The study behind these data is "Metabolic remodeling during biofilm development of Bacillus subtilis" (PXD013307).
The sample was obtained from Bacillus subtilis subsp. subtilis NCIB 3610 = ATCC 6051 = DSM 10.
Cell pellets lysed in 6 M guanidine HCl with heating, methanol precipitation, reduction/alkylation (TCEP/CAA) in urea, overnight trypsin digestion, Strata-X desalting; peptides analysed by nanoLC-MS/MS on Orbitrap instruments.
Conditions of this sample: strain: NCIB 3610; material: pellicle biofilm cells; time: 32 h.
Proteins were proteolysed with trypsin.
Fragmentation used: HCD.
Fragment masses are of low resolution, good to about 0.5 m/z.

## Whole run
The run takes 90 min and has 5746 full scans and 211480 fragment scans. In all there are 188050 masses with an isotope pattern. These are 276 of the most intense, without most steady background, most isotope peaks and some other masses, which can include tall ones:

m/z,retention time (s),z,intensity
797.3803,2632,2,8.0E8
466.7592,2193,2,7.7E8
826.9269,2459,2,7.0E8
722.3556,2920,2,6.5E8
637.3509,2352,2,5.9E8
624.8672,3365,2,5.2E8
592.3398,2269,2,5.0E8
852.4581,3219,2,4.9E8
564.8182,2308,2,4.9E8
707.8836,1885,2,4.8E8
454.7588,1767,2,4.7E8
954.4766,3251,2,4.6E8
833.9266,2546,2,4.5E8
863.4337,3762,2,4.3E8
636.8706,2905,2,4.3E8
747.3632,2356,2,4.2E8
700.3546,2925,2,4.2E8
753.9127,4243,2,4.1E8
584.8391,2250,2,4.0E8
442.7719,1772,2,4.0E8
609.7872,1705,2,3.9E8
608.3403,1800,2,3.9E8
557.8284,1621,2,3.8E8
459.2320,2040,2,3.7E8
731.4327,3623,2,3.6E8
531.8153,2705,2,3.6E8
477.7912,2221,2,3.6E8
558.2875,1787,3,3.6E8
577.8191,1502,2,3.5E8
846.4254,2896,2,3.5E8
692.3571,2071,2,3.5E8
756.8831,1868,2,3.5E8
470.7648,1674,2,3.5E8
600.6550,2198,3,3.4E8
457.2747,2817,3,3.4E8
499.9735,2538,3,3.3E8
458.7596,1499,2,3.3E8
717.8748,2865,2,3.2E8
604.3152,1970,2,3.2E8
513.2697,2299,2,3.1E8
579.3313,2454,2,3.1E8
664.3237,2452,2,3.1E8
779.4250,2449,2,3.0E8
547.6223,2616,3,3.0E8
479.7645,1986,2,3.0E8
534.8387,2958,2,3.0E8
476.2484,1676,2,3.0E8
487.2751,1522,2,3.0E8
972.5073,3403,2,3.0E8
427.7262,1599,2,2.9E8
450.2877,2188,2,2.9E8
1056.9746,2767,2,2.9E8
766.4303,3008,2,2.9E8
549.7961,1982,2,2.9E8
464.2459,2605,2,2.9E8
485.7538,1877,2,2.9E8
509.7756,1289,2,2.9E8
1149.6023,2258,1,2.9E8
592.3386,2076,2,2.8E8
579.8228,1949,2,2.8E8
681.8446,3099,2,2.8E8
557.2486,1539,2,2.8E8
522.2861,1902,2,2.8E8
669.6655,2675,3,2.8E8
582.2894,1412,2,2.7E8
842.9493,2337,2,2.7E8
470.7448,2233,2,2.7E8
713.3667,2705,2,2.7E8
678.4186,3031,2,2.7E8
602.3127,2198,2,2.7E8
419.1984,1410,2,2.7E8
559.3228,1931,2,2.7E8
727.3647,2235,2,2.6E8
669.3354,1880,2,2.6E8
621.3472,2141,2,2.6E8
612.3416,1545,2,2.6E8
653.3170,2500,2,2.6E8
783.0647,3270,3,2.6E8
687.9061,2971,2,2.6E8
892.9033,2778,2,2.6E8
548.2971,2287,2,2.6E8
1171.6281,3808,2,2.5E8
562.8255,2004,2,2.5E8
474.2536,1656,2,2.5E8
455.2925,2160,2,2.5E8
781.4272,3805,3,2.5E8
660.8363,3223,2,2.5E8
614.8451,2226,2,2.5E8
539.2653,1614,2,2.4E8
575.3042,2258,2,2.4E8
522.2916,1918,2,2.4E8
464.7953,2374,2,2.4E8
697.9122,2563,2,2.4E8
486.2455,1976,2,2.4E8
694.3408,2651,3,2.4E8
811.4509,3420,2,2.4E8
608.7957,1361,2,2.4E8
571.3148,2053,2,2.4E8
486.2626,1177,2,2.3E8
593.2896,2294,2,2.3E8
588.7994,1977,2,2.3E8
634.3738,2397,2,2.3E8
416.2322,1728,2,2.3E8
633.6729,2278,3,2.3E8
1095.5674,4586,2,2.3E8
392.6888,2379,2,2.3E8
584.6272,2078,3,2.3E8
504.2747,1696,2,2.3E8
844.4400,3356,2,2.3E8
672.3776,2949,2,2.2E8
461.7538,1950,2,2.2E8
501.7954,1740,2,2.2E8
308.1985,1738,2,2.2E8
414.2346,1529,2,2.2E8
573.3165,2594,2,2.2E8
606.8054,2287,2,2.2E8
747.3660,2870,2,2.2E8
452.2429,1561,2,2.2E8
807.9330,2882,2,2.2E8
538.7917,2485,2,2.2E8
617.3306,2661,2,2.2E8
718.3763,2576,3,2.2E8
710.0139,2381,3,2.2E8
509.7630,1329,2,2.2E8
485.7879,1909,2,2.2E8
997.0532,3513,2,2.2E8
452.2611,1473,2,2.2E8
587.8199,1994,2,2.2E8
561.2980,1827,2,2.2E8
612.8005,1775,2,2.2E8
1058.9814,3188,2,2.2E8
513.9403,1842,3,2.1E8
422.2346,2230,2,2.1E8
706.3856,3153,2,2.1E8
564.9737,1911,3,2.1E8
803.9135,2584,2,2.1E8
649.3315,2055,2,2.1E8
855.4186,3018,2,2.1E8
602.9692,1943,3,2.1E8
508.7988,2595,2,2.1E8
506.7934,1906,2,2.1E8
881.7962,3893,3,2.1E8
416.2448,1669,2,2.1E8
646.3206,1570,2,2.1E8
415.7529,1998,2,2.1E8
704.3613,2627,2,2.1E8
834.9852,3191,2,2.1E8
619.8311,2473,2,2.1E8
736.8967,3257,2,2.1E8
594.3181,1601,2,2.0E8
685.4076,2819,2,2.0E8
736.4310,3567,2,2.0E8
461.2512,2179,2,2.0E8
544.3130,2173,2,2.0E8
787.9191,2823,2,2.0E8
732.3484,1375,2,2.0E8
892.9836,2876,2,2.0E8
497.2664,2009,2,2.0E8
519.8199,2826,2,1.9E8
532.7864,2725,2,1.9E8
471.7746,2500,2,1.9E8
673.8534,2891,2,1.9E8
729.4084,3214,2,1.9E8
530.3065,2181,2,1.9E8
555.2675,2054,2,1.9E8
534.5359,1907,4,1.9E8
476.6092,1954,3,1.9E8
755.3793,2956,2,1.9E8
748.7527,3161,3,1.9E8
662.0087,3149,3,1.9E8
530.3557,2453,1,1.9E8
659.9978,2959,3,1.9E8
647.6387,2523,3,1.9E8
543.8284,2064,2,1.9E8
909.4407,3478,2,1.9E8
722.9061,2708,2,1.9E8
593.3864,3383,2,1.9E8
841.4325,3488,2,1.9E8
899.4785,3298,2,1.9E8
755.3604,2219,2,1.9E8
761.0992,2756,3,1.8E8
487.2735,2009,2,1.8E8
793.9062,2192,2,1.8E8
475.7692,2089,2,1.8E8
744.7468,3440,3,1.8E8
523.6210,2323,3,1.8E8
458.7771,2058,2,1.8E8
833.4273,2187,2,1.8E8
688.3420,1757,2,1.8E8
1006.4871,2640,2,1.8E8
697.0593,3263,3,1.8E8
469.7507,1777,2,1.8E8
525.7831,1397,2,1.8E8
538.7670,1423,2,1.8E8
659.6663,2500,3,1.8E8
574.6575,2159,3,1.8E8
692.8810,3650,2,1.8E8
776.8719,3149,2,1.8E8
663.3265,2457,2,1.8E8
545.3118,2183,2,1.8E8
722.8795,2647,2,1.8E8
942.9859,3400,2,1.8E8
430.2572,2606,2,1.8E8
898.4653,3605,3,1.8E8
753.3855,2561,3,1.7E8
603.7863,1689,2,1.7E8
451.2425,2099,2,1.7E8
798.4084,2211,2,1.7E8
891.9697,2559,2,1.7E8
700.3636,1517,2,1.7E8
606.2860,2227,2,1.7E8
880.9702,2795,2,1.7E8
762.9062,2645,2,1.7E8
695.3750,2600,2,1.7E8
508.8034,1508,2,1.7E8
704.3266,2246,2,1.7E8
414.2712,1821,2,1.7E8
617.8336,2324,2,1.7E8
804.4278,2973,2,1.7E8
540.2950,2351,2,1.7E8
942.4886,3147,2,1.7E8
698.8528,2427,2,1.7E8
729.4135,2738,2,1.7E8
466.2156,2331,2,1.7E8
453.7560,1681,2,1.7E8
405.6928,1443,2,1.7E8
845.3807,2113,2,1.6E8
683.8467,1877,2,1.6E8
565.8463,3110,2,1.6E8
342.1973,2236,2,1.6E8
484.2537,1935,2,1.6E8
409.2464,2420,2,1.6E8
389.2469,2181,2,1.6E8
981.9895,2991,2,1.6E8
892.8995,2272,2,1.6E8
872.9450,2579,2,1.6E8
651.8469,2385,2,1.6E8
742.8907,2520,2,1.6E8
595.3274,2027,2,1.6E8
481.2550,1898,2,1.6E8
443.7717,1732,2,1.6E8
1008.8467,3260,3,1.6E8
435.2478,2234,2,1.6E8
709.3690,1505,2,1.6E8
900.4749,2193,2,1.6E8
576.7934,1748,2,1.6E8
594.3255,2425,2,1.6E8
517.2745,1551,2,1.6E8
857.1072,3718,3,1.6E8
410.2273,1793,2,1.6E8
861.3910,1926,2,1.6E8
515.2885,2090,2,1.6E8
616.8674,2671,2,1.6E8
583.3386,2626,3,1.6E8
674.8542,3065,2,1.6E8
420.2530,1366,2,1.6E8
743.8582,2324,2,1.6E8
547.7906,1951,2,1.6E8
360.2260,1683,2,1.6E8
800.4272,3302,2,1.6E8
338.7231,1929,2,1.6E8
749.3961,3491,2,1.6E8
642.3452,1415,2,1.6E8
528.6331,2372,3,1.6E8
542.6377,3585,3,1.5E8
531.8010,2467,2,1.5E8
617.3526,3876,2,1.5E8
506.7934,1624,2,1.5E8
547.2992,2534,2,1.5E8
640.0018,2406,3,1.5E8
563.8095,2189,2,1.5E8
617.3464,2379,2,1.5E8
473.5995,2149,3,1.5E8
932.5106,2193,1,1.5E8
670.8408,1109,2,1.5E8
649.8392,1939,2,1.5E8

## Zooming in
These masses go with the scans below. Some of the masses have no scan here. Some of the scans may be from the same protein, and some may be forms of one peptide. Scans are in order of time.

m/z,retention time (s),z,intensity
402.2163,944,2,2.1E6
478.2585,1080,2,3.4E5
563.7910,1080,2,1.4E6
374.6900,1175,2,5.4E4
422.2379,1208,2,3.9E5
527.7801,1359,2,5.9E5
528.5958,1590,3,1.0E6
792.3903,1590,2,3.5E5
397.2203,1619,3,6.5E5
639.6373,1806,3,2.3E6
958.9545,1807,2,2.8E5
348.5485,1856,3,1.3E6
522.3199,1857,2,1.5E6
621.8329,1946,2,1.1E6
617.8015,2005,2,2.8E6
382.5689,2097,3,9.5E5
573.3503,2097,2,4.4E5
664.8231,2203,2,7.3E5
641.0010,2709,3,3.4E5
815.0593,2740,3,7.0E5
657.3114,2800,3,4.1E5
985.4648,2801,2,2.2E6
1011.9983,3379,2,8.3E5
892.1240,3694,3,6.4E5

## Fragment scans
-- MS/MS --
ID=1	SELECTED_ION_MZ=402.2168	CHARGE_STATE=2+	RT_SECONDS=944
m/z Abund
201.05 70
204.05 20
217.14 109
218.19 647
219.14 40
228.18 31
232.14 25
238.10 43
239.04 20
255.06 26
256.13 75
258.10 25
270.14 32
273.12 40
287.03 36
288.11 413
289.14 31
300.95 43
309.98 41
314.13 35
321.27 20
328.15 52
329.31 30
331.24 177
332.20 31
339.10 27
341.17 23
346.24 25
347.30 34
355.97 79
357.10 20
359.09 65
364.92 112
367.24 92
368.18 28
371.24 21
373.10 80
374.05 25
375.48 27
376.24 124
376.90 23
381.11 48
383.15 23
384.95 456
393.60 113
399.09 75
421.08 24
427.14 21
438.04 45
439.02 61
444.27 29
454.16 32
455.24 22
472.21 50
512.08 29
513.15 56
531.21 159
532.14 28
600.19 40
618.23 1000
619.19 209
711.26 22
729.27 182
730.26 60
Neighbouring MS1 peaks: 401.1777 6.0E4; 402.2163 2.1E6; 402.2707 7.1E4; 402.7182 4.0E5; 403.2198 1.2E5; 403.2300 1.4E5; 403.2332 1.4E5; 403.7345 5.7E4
Fragment assignments: nothing assigned
Assignment: unassigned

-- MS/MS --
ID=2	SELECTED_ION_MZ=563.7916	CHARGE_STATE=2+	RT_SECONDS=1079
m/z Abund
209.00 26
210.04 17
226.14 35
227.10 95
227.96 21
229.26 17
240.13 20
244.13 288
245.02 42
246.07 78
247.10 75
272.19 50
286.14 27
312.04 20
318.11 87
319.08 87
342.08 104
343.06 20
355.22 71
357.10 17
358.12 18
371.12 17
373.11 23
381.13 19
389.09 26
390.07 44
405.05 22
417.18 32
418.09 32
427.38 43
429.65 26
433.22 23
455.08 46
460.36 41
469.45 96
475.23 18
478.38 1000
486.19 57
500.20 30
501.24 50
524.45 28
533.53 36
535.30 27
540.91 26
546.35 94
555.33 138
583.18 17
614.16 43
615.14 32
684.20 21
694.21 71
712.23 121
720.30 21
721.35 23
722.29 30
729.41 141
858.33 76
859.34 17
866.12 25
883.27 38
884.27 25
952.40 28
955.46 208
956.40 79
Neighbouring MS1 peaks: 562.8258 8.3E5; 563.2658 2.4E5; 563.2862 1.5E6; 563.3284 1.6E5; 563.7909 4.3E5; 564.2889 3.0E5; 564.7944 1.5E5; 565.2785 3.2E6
Fragment assignments:
| m/z | ion |
|---|---|
| 244.13 | y2 |
| 373.11 | y3 |
| 501.24 | y4 |
| 729.41 | y6 |
| 858.33 | y7 |
| 429.65 | y7 2+ |
| 955.46 | y8 |
| 478.38 | y8 2+ |
| 535.30 | y9 2+ |
| 883.27 | b8 |
| 226.14 | y2-H2O |
| 227.10 | y2-NH3 |
| 355.22 | y3-H2O |
| 469.45 | y8-H2O 2+ |
| 381.13 | b4-NH3 |
| 952.40 | a9 |
| 859.34 | y7 isotope |
| 884.27 | b8 isotope |
| 956.40 | y8 isotope |
Assignment: GNPEDIKEPK
Confidence in the match: secure

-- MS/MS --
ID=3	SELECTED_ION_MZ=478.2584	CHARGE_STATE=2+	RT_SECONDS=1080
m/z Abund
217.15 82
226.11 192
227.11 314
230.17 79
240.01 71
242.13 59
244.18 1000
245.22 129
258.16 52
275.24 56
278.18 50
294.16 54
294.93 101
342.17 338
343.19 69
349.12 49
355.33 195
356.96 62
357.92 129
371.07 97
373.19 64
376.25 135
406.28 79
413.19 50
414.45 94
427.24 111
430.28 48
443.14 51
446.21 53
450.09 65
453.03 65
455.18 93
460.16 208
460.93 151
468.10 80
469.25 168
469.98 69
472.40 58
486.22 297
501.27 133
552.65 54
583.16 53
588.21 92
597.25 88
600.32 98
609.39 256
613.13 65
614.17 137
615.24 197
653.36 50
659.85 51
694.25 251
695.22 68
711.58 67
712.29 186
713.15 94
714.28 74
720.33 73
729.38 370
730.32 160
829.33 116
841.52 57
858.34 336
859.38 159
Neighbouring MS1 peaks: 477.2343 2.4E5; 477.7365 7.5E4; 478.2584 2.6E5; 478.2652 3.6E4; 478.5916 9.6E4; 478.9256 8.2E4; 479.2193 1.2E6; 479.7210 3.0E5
Compared with scan 2, this peptide measures about 171.07 Da lighter. The peaks in common include scan 2's y2, y3, y4, y6 and y7. Shifted by that mass: that scan's b8 to 712.29 (b6 here).
Fragment assignments:
| m/z | ion |
|---|---|
| 244.18 | y2 |
| 373.19 | y3 |
| 501.27 | y4 |
| 729.38 | y6 |
| 858.34 | y7 |
| 227.11 | b2 |
| 342.17 | b3 |
| 455.18 | b4 |
| 583.16 | b5 |
| 712.29 | b6 |
| 226.11 | y2-H2O |
| 694.25 | b6-H2O |
| 427.24 | a4 |
| 469.25 | p-H2O 2+ |
| 713.15 | b6 isotope |
| 730.32 | y6 isotope |
| 859.38 | y7 isotope |
Assignment: PEDIKEPK
Confidence in the match: secure

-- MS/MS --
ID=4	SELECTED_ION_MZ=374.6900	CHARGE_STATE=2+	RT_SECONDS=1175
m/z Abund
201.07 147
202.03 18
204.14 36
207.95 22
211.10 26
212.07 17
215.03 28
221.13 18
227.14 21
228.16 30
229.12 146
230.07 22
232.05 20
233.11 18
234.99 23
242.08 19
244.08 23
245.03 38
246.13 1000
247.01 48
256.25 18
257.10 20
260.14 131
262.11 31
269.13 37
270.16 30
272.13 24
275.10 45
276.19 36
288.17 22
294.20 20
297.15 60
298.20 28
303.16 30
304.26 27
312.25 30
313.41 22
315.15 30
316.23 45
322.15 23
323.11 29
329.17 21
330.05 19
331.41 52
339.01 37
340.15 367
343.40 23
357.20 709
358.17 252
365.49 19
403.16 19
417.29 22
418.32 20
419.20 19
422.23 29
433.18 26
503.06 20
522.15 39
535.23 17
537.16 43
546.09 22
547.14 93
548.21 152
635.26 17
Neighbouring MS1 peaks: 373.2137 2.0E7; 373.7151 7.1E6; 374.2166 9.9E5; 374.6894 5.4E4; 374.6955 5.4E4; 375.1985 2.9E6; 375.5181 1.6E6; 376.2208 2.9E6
Fragment assignments: nothing assigned
Assignment: unidentified

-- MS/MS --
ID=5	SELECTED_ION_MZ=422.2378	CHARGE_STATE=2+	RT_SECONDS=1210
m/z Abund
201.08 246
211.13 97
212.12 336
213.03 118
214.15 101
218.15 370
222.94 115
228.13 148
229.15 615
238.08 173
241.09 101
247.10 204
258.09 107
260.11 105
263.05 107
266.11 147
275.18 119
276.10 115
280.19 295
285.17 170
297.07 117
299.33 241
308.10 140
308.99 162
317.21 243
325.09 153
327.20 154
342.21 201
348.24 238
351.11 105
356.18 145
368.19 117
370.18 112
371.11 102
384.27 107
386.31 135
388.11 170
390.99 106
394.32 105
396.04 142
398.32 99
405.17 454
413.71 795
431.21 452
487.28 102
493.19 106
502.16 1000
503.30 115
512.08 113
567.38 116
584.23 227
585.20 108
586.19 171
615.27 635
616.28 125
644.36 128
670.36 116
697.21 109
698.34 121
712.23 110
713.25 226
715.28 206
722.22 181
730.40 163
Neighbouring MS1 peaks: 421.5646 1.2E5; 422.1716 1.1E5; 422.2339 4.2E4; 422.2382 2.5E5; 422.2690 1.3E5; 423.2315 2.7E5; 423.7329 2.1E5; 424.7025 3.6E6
Fragment assignments:
| m/z | ion |
|---|---|
| 218.15 | y2 |
| 317.21 | y3 |
| 431.21 | y4 |
| 502.16 | y5 |
| 615.27 | y6 |
| 229.15 | b2 |
| 342.21 | b3 |
| 697.21 | b7 |
| 211.13 | b2-H2O |
| 212.12 | b2-NH3 |
| 325.09 | b3-NH3 |
| 201.08 | a2 or y2-NH3 |
| 413.71 | p-H2O 2+ |
| 503.30 | y5 isotope |
| 616.28 | y6 isotope |
Assignment: NNLANVAK
Confidence in the match: secure

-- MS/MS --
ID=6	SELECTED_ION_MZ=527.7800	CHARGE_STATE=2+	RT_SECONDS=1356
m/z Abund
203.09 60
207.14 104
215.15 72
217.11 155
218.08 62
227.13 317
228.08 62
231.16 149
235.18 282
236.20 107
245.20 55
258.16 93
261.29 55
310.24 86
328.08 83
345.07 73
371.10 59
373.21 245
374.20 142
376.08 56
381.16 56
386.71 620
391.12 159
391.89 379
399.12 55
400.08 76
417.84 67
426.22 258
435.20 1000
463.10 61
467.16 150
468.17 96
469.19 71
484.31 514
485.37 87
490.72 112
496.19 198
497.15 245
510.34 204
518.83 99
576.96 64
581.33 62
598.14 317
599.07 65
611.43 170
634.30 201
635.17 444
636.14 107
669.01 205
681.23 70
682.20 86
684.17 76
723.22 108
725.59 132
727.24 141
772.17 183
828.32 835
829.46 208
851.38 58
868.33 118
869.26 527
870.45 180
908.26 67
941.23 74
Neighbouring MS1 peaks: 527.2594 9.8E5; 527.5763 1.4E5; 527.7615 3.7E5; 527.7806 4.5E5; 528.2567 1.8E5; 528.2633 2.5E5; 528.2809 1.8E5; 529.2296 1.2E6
Fragment assignments:
| m/z | ion |
|---|---|
| 484.31 | y4 |
| 598.14 | y5 |
| 727.24 | y6 |
| 828.32 | y7 |
| 227.13 | b2 |
| 328.08 | b3 |
| 467.16 | y4-NH3 |
| 581.33 | y5-NH3 |
| 310.24 | b3-H2O |
| 518.83 | p-H2O 2+ |
| 485.37 | y4 isotope |
| 599.07 | y5 isotope |
| 829.46 | y7 isotope |
Assignment: LITENPPDR
Confidence in the match: secure

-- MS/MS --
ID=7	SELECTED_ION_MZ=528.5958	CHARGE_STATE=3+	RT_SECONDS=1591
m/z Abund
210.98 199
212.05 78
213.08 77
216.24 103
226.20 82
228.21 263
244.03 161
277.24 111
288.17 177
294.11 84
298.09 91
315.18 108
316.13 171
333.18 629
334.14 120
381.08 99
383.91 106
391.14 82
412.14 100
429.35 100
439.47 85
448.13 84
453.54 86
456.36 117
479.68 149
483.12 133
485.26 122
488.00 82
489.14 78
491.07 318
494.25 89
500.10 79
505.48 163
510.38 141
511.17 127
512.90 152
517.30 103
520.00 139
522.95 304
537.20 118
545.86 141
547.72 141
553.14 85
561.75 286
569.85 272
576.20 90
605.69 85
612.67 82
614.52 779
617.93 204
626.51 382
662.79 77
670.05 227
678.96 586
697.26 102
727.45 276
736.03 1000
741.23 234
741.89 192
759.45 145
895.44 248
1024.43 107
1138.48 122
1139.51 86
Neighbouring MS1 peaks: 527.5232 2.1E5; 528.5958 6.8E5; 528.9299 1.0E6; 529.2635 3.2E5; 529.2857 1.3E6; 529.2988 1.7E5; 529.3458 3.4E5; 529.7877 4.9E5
Fragment assignments:
| m/z | ion |
|---|---|
| 333.18 | y2 |
| 576.20 | y4 |
| 545.86 | y8 2+ |
| 614.52 | y9 2+ |
| 678.96 | y10 2+ |
| 736.03 | y11 2+ |
| 491.07 | y11 3+ |
| 228.21 | b2 |
| 494.25 | b4 |
| 561.75 | b9 2+ |
| 626.51 | b10 2+ |
| 315.18 | y2-H2O |
| 316.13 | y2-NH3 |
| 522.95 | p-H2O 3+ |
Assignment: LNEHRPNFNEWK
Confidence in the match: secure

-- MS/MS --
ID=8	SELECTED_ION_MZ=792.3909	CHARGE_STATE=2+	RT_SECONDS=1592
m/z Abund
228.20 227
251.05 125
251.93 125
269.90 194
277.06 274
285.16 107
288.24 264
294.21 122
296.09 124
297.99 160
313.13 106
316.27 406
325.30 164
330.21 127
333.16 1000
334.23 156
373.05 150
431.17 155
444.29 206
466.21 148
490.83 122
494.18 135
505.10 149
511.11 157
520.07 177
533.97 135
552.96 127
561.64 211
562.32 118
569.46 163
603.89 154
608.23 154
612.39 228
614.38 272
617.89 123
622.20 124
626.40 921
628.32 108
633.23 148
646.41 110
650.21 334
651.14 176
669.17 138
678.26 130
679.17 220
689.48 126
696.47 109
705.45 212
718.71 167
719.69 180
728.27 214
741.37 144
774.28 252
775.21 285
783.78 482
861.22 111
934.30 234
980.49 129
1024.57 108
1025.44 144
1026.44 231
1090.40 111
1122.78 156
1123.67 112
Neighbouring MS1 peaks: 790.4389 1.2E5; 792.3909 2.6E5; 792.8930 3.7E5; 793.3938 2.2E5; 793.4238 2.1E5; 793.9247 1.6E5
Same neutral mass as scan 7, in a different charge state and at about the same time. Shared peaks include scan 7's b2, b4, b10 2+, y2 and y9 2+.
Fragment assignments:
| m/z | ion |
|---|---|
| 333.16 | y2 |
| 934.30 | y7 |
| 1090.40 | y8 |
| 614.38 | y9 2+ |
| 228.20 | b2 |
| 494.18 | b4 |
| 650.21 | b5 |
| 861.22 | b7 |
| 626.40 | b10 2+ |
| 633.23 | b5-NH3 |
| 466.21 | a4 |
| 622.20 | a5 |
| 783.78 | p-H2O 2+ |
| 651.14 | b5 isotope |
Assignment: LNEHRPNFNEWK
Confidence in the match: secure

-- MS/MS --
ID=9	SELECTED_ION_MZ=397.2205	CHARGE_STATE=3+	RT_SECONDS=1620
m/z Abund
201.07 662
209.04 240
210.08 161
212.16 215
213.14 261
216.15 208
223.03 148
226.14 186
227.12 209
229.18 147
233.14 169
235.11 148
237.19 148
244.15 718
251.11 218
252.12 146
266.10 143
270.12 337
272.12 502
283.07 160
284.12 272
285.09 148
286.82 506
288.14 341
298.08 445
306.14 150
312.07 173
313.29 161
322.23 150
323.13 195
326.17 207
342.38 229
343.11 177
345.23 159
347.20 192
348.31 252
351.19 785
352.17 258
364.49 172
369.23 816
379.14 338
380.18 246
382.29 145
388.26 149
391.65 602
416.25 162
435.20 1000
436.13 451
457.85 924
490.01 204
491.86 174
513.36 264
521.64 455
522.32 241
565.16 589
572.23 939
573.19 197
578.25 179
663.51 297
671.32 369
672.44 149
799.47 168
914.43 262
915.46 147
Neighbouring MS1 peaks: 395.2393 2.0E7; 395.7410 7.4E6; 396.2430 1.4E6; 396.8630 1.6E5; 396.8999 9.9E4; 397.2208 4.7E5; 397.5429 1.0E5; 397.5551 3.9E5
Fragment assignments:
| m/z | ion |
|---|---|
| 288.14 | y2 |
| 435.20 | y3 |
| 572.23 | y4 |
| 286.82 | y4 2+ |
| 671.32 | y5 |
| 799.47 | y6 |
| 914.43 | y7 |
| 457.85 | y7 2+ |
| 521.64 | y8 2+ |
| 270.12 | y2-H2O |
| 251.11 | b4-H2O 2+ |
| 573.19 | y4 isotope |
| 672.44 | y5 isotope |
| 915.46 | y7 isotope |
Assignment: FKDQVHFIR
Confidence in the match: probable

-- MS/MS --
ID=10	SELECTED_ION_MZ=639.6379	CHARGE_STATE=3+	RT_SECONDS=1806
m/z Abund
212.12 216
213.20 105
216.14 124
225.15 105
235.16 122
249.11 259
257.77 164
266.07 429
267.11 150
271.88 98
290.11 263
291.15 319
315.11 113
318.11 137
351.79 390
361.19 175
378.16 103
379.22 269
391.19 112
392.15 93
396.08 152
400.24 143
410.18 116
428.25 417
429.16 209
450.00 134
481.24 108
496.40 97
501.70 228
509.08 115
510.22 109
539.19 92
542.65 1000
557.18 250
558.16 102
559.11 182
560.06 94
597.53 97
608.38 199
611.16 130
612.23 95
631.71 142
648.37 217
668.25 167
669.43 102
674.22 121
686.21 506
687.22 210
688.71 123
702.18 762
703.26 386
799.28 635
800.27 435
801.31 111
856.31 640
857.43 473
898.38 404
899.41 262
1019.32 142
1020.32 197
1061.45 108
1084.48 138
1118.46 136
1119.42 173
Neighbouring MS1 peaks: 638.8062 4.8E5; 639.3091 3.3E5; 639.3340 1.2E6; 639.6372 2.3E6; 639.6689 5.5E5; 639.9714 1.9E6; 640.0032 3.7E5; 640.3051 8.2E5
Fragment assignments:
| m/z | ion |
|---|---|
| 291.15 | y3 |
| 428.25 | y4 |
| 557.18 | y5 |
| 686.21 | y6 |
| 898.38 | y8 |
| 450.00 | y8 2+ |
| 1061.45 | y9 |
| 608.38 | y11 2+ |
| 688.71 | y12 2+ |
| 266.07 | b2 |
| 379.22 | b3 |
| 702.18 | b5 |
| 351.79 | b5 2+ |
| 856.31 | b7 |
| 1019.32 | b8 |
| 410.18 | y4-H2O |
| 539.19 | y5-H2O |
| 668.25 | y6-H2O |
| 674.22 | a5 |
| 400.24 | b6 2+ or y7 2+ |
| 799.28 | b6 or y7 |
| 1118.46 | y10 or b9 |
| 558.16 | y5 isotope |
| 687.22 | y6 isotope |
| 703.26 | b5 isotope |
| 899.41 | y8 isotope |
Assignment: HQLYC[Carbamidomethyl]PGYVIEEHSGK
Confidence in the match: secure

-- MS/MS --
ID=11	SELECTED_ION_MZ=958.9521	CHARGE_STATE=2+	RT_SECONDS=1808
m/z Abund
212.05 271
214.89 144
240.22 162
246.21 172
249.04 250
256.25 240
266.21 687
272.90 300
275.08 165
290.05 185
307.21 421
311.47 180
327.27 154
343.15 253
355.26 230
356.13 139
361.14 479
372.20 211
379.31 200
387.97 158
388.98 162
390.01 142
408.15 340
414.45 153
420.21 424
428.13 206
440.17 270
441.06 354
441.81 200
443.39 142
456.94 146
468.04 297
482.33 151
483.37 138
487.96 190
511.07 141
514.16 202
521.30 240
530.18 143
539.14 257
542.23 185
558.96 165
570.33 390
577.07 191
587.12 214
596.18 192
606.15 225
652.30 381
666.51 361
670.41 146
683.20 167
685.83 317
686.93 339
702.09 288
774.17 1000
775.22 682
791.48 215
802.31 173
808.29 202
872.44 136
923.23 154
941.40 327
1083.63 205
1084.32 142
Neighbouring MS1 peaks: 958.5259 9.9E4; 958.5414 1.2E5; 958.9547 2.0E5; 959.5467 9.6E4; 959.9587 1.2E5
Same neutral mass as scan 10, in a different charge state and at about the same time. Shared peaks include scan 10's b2, b5 and y4.
Fragment assignments:
| m/z | ion |
|---|---|
| 428.13 | y4 |
| 266.21 | b2 |
| 542.23 | b4 |
| 702.09 | b5 |
| 539.14 | y5-H2O |
| 249.04 | b2-NH3 |
| 361.14 | b3-H2O |
| 514.16 | a4 |
Assignment: HQLYC[Carbamidomethyl]PGYVIEEHSGK
Confidence in the match: probable

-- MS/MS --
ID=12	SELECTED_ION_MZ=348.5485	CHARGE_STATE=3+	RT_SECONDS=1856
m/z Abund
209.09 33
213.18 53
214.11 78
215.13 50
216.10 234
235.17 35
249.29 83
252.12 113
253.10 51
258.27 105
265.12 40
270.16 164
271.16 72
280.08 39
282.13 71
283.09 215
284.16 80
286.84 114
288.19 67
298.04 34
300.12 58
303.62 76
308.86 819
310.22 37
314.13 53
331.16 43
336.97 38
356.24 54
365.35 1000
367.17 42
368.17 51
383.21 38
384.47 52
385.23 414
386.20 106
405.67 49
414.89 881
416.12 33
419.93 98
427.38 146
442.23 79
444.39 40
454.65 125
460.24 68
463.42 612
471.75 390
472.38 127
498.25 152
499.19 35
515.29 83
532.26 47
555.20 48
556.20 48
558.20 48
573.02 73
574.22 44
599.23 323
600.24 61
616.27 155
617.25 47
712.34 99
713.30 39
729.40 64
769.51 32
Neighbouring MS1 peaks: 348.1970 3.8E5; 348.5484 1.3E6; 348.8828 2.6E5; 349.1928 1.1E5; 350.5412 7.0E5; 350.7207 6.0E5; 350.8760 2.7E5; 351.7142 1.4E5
Fragment assignments:
| m/z | ion |
|---|---|
| 331.16 | y2 |
| 444.39 | y3 |
| 515.29 | y4 |
| 258.27 | y4 2+ |
| 616.27 | y5 |
| 308.86 | y5 2+ |
| 729.40 | y6 |
| 365.35 | y6 2+ |
| 414.89 | y7 2+ |
| 471.75 | y8 2+ |
| 216.10 | b2 |
| 498.25 | y4-NH3 |
| 499.19 | y4-NH3 isotope |
| 617.25 | y5 isotope |
Assignment: TNVLTALRR
Confidence in the match: secure

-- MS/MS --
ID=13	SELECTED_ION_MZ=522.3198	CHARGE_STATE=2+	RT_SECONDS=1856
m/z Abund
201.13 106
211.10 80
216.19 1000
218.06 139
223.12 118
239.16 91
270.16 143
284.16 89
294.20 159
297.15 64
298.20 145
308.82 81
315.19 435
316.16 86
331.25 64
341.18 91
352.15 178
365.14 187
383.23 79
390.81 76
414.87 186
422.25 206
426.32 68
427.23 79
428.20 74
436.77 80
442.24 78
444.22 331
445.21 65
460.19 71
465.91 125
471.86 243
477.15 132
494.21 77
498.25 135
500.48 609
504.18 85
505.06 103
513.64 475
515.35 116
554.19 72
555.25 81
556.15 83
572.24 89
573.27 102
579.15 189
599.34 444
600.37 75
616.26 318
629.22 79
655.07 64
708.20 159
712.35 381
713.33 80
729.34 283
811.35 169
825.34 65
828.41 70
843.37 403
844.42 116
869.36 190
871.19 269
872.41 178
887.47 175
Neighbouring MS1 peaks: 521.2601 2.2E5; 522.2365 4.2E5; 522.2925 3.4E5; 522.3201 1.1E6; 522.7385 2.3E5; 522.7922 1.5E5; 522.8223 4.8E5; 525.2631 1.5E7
The same neutral mass as scan 12, at another charge and at about the same time. Shared peaks include that scan's y3, y4, y5, y5 2+, y6, y6 2+, y7 2+ and y8 2+.
Fragment assignments:
| m/z | ion |
|---|---|
| 331.25 | y2 |
| 444.22 | y3 |
| 515.35 | y4 |
| 616.26 | y5 |
| 308.82 | y5 2+ |
| 729.34 | y6 |
| 365.14 | y6 2+ |
| 828.41 | y7 |
| 414.87 | y7 2+ |
| 471.86 | y8 2+ |
| 216.19 | b2 |
| 315.19 | b3 |
| 869.36 | b8 |
| 427.23 | y3-NH3 |
| 498.25 | y4-NH3 |
| 297.15 | b3-H2O |
| 298.20 | b3-NH3 |
| 513.64 | p-H2O 2+ |
| 445.21 | y3 isotope |
Assignment: TNVLTALRR
Confidence in the match: secure

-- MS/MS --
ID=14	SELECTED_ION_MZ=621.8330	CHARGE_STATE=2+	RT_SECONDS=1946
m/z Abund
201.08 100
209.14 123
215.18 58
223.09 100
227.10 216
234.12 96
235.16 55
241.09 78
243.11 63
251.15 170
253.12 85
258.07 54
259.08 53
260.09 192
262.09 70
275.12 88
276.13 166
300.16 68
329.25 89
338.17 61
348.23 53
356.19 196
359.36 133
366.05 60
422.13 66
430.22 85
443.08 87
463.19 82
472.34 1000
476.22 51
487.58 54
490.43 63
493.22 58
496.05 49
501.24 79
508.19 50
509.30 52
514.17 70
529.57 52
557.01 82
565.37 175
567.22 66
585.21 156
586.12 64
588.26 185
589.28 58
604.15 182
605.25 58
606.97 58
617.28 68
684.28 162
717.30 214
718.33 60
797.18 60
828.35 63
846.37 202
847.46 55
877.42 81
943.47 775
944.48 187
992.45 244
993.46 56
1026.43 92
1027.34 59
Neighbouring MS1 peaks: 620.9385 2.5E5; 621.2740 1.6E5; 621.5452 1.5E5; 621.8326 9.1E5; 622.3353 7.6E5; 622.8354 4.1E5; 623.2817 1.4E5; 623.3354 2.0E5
Fragment assignments:
| m/z | ion |
|---|---|
| 260.09 | y2 |
| 430.22 | y4 |
| 501.24 | y5 |
| 588.26 | y6 |
| 717.30 | y7 |
| 846.37 | y8 |
| 943.47 | y9 |
| 472.34 | y9 2+ |
| 300.16 | b3 |
| 243.11 | y2-NH3 |
| 828.35 | y8-H2O |
| 463.19 | y9-H2O 2+ |
| 508.19 | b5-H2O |
| 359.36 | y7 2+ or y3 |
| 589.28 | y6 isotope |
| 718.33 | y7 isotope |
| 847.46 | y8 isotope |
| 944.48 | y9 isotope |
Assignment: GLEPEESAAVIK
Confidence in the match: secure

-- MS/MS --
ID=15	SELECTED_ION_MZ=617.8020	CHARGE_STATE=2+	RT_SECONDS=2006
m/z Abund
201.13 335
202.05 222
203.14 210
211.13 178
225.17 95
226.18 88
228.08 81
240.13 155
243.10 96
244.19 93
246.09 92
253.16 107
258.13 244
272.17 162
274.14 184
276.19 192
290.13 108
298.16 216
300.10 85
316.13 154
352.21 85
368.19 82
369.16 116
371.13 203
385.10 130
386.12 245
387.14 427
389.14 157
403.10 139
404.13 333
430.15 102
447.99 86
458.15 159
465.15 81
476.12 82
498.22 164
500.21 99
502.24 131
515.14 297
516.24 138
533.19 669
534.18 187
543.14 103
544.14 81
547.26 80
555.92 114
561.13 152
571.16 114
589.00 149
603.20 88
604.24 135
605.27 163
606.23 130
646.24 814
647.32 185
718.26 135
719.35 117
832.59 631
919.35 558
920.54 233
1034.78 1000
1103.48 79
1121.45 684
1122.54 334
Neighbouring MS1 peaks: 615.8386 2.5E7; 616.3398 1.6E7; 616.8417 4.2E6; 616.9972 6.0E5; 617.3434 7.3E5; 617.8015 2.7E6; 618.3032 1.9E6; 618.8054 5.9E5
Fragment assignments:
| m/z | ion |
|---|---|
| 276.19 | y2 |
| 404.13 | y3 |
| 533.19 | y4 |
| 646.24 | y5 |
| 832.59 | y6 |
| 919.35 | y7 |
| 1121.45 | y9 |
| 201.13 | b2 |
| 316.13 | b3 |
| 403.10 | b4 |
| 258.13 | y2-H2O |
| 387.14 | y3-NH3 |
| 515.14 | y4-H2O |
| 1103.48 | y9-H2O |
| 298.16 | b3-H2O |
| 385.10 | b4-H2O |
| 571.16 | b5-H2O |
| 386.12 | y3-H2O or b4-NH3 |
| 516.24 | y4-H2O isotope |
| 534.18 | y4 isotope |
| 647.32 | y5 isotope |
| 920.54 | y7 isotope |
| 1122.54 | y9 isotope |
Assignment: LSDSWIEQEK
Confidence in the match: secure

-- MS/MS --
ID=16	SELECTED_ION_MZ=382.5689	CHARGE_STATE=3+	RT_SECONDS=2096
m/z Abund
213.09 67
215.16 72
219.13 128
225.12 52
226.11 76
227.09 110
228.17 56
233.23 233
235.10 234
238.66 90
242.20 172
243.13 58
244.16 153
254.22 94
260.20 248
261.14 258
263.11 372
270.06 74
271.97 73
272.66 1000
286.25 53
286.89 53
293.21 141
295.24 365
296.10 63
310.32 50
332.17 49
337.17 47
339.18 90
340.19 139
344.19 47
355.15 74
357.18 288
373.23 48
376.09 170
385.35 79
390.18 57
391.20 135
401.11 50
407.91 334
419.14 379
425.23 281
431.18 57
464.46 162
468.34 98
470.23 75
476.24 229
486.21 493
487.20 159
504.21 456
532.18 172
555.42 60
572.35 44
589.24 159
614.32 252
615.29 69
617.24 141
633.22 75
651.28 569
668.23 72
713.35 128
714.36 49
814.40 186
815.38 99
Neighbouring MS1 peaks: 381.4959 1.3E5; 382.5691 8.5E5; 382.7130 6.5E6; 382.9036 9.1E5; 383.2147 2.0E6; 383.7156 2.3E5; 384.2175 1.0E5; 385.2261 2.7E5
Fragment assignments:
| m/z | ion |
|---|---|
| 260.20 | y2 |
| 486.21 | y4 |
| 614.32 | y5 |
| 713.35 | y6 |
| 357.18 | y6 2+ |
| 238.66 | y6 3+ |
| 814.40 | y7 |
| 407.91 | y7 2+ |
| 464.46 | y8 2+ |
| 219.13 | b2 |
| 332.17 | b3 |
| 532.18 | b5 |
| 487.20 | y4 isotope |
| 615.29 | y5 isotope |
| 714.36 | y6 isotope |
| 815.38 | y7 isotope |
Assignment: AFITVKPEIK
Confidence in the match: probable

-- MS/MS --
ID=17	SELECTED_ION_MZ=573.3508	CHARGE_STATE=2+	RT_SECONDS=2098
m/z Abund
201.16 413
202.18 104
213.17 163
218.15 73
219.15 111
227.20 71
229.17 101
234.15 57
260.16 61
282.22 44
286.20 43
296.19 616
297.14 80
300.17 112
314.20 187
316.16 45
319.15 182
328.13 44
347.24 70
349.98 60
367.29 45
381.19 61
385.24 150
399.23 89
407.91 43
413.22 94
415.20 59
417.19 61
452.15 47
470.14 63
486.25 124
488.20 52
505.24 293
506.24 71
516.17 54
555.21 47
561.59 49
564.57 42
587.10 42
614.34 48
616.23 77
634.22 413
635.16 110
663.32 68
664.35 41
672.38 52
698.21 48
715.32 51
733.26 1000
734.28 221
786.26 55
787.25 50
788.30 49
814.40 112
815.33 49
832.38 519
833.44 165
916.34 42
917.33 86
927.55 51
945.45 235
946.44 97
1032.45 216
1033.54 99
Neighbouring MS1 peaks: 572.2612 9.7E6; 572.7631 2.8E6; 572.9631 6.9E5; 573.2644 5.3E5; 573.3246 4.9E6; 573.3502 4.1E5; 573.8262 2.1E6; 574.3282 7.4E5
Same neutral mass as scan 16, at another charge and at about the same time. The peaks in common include scan 16's b2, y2, y4, y5, y7 and y7 2+.
Fragment assignments:
| m/z | ion |
|---|---|
| 260.16 | y2 |
| 486.25 | y4 |
| 614.34 | y5 |
| 814.40 | y7 |
| 407.91 | y7 2+ |
| 927.55 | y8 |
| 219.15 | b2 |
| 201.16 | b2-H2O |
| 314.20 | b3-H2O |
| 415.20 | b4-H2O |
| 815.33 | y7 isotope |
Assignment: AFITVKPEIK
Confidence in the match: uncertain

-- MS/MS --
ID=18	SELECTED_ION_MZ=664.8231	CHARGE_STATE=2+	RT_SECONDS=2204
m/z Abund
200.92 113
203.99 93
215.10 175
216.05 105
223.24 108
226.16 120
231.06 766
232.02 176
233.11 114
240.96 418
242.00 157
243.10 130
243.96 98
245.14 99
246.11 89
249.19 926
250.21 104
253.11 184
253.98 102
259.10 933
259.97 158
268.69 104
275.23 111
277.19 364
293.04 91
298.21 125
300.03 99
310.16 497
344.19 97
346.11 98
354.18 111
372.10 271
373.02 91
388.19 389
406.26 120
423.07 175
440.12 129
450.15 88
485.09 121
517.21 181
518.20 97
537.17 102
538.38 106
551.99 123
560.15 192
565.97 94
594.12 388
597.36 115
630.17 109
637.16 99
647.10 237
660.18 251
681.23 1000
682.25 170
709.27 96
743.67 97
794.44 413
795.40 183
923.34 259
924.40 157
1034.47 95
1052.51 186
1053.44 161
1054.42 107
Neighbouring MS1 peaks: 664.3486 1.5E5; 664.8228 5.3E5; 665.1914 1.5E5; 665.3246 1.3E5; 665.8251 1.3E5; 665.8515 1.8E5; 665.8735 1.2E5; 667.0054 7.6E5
Fragment assignments:
| m/z | ion |
|---|---|
| 310.16 | y2 |
| 423.07 | y3 |
| 537.17 | y4 |
| 594.12 | y5 |
| 681.23 | y6 |
| 794.44 | y7 |
| 923.34 | y8 |
| 1052.51 | y9 |
| 277.19 | b2 |
| 293.04 | y2-NH3 |
| 1034.47 | y9-H2O |
| 259.10 | b2-H2O |
| 388.19 | b3-H2O |
| 517.21 | b4-H2O |
| 630.17 | b5-H2O |
| 249.19 | a2 |
| 406.26 | b3 or y3-NH3 |
| 682.25 | y6 isotope |
| 795.40 | y7 isotope |
| 924.40 | y8 isotope |
Assignment: EFEELSGNIYK
Confidence in the match: secure

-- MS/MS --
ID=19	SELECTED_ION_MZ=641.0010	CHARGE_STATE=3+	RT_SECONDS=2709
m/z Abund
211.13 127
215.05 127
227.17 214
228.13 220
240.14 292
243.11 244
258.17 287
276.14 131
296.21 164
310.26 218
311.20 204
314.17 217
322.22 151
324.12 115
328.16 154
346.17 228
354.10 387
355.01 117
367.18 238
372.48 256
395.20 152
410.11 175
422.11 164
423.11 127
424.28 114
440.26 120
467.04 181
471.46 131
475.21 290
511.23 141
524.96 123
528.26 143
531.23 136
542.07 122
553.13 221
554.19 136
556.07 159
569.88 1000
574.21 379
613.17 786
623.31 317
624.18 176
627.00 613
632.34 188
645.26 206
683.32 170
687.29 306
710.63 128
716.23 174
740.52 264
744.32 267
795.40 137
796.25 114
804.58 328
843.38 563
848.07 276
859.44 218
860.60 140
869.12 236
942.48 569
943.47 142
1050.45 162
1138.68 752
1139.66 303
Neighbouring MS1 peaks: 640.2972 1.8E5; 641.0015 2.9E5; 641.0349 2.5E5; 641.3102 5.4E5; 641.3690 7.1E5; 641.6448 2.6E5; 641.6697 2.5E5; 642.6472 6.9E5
Fragment assignments:
| m/z | ion |
|---|---|
| 310.26 | y2 |
| 367.18 | y3 |
| 553.13 | y4 |
| 716.23 | y5 |
| 687.29 | y11 2+ |
| 848.07 | y14 2+ |
| 227.17 | b2 |
Assignment: LLALHTQGEEIYWGYK
Confidence in the match: probable

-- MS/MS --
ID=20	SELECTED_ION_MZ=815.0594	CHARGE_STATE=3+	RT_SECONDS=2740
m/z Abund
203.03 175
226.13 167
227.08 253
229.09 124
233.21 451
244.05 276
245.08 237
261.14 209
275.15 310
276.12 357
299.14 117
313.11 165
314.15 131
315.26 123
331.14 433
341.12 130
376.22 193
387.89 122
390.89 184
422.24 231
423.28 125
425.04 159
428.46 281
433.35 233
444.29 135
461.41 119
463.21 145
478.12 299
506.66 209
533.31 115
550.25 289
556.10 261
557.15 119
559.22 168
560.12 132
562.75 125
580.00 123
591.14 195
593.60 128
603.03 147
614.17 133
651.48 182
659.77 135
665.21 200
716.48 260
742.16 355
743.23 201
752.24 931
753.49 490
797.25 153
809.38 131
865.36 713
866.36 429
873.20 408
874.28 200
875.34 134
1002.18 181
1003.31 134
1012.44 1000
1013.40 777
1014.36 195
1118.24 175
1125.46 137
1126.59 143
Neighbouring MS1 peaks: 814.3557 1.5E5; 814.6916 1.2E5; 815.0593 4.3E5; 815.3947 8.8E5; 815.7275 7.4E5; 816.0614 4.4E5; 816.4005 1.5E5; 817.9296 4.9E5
Fragment assignments:
| m/z | ion |
|---|---|
| 275.15 | y2 |
| 422.24 | y3 |
| 550.25 | y4 |
| 665.21 | y5 |
| 752.24 | y6 |
| 865.36 | y7 |
| 433.35 | y7 2+ |
| 1012.44 | y8 |
| 1125.46 | y9 |
| 226.13 | b2 |
| 313.11 | b3 |
| 556.10 | b5 |
| 742.16 | b6 |
| 873.20 | b7 |
| 559.22 | b9 2+ |
| 603.03 | b10 2+ |
| 659.77 | b11 2+ |
| 716.48 | b12 2+ |
| 1002.18 | b8 or y16 2+ |
| 557.15 | b5 isotope |
| 743.23 | b6 isotope |
| 866.36 | y7 isotope |
| 874.28 | b7 isotope |
| 1013.40 | y8 isotope |
Assignment: KPSQDWMEDSNIFISDQFKK
Confidence in the match: secure

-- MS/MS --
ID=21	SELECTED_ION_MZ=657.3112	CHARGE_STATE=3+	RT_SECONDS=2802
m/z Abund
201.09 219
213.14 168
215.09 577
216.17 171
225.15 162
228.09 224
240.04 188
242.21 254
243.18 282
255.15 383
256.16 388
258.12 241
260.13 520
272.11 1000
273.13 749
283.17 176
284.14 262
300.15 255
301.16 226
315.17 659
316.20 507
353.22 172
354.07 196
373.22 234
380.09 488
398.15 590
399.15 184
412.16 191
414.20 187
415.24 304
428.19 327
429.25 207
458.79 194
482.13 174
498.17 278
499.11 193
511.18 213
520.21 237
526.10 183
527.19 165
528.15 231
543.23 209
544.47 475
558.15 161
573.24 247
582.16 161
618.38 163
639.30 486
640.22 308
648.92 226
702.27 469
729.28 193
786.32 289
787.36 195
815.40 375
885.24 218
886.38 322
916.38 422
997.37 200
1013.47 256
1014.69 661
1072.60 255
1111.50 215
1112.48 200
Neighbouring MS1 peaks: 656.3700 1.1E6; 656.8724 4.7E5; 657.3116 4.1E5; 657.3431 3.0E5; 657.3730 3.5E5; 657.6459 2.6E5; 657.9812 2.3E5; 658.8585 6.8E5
Fragment assignments:
| m/z | ion |
|---|---|
| 260.13 | y2 |
| 618.38 | y5 |
| 1111.50 | y9 |
| 242.21 | y2-H2O |
| 243.18 | y2-NH3 |
| 414.20 | b4-H2O |
| 729.28 | b7-NH3 |
Assignment: TNESSNLIFTNMNDELK
Confidence in the match: probable

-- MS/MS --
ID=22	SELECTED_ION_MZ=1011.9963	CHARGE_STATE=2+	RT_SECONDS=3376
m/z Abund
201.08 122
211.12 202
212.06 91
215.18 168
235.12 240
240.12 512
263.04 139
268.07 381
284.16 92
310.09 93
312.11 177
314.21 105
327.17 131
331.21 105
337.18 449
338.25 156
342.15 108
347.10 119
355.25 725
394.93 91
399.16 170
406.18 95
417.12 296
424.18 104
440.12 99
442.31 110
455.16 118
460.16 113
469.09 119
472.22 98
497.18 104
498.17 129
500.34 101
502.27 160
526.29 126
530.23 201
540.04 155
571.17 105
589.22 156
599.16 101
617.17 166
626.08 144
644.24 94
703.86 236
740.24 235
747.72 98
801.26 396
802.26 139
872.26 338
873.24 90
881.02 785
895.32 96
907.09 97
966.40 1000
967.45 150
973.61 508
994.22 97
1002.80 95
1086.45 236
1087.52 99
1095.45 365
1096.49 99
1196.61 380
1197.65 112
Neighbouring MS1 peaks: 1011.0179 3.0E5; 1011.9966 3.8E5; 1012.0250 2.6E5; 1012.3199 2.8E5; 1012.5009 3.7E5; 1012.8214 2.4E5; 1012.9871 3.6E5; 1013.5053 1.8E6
Fragment assignments:
| m/z | ion |
|---|---|
| 469.09 | y3 |
| 740.24 | y6 |
| 966.40 | y8 |
| 1095.45 | y9 |
| 1196.61 | y10 |
| 703.86 | y12 2+ |
| 881.02 | y16 2+ |
| 263.04 | b2 |
| 417.12 | b4 |
| 530.23 | b5 |
| 617.17 | b6 |
| 342.15 | b3-H2O |
| 399.16 | b4-H2O |
| 235.12 | a2 |
| 502.27 | a5 |
| 589.22 | a6 |
| 1002.80 | p-H2O 2+ |
| 967.45 | y8 isotope |
| 1096.49 | y9 isotope |
| 1197.65 | y10 isotope |
Assignment: DFPGISPLTEPESIAMYR
Confidence in the match: secure

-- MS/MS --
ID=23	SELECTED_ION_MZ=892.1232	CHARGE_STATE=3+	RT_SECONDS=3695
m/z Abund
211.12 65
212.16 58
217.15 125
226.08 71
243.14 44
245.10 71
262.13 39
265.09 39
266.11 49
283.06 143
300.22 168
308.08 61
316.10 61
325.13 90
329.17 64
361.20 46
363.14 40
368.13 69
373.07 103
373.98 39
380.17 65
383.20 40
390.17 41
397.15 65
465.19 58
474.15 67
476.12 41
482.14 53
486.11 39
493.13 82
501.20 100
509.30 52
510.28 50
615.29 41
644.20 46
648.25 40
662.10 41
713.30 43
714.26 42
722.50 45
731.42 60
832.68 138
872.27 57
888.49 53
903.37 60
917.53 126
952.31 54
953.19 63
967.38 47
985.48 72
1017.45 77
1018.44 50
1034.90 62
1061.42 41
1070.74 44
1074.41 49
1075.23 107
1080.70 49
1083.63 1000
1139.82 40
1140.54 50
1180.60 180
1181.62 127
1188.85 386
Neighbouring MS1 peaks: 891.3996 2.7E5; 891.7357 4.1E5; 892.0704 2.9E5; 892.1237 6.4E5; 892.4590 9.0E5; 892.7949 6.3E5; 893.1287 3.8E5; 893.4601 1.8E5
Fragment assignments:
| m/z | ion |
|---|---|
| 361.20 | y2 |
| 474.15 | y3 |
| 731.42 | y6 |
| 903.37 | y8 |
| 1017.45 | y9 |
| 1180.60 | y10 |
| 300.22 | b3 |
| 397.15 | b4 |
| 283.06 | b3-NH3 |
| 380.17 | b4-NH3 |
| 493.13 | b5-NH3 |
| 1140.54 | b10-NH3 |
| 832.68 | y7 or y14 2+ |
| 1018.44 | y9 isotope |
| 1181.62 | y10 isotope |
Assignment: GQNPLPFQQFSHIYNATSGILWR
Confidence in the match: secure

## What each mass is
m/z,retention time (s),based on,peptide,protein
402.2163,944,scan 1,unknown,-
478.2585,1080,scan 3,PEDIKEPK,ytrF
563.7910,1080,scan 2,GNPEDIKEPK,ytrF
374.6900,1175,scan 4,unknown,-
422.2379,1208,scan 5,NNLANVAK,yqgT
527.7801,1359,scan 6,LITENPPDR,yqgT
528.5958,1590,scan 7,LNEHRPNFNEWK,yqgT
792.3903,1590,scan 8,LNEHRPNFNEWK,yqgT
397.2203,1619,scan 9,FKDQVHFIR,ytrF
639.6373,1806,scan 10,HQLYC[Carbamidomethyl]PGYVIEEHSGK,yqgT
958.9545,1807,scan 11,HQLYC[Carbamidomethyl]PGYVIEEHSGK,yqgT
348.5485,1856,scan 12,TNVLTALRR,ytrF
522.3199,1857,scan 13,TNVLTALRR,ytrF
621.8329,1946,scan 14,GLEPEESAAVIK,yqgT
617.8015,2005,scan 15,LSDSWIEQEK,yqgT
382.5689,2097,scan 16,AFITVKPEIK,yqgT
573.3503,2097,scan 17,AFITVKPEIK (uncertain),"yqgT, if the peptide is right"
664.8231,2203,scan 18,EFEELSGNIYK,yqgT
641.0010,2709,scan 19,LLALHTQGEEIYWGYK,yqgT
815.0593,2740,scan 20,KPSQDWMEDSNIFISDQFKK,ytrF
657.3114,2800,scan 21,TNESSNLIFTNMNDELK,ytrF
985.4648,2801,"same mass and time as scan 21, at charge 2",TNESSNLIFTNMNDELK,ytrF
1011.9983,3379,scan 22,DFPGISPLTEPESIAMYR,yqgT
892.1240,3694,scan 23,GQNPLPFQQFSHIYNATSGILWR,yqgT

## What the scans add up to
- Scans 2, 3, 9, 12, 13, 20 and 21: 6 peptides of ABC transporter permease YtrF (ytrF, O35005). These scans cover residues 3-11, 105-121, 166-175, 216-235 and 426-434 of its 436 residues.
- Scans 5, 6, 7, 8, 10, 11, 14, 15, 16, 18, 19, 22 and 23: 11 peptides of Uncharacterized protein YqgT (yqgT, P54497). These scans cover residues 3-20, 39-54, 73-82, 210-221, 252-317 and 348-370 of its 376 residues. Scan 17 may belong here too.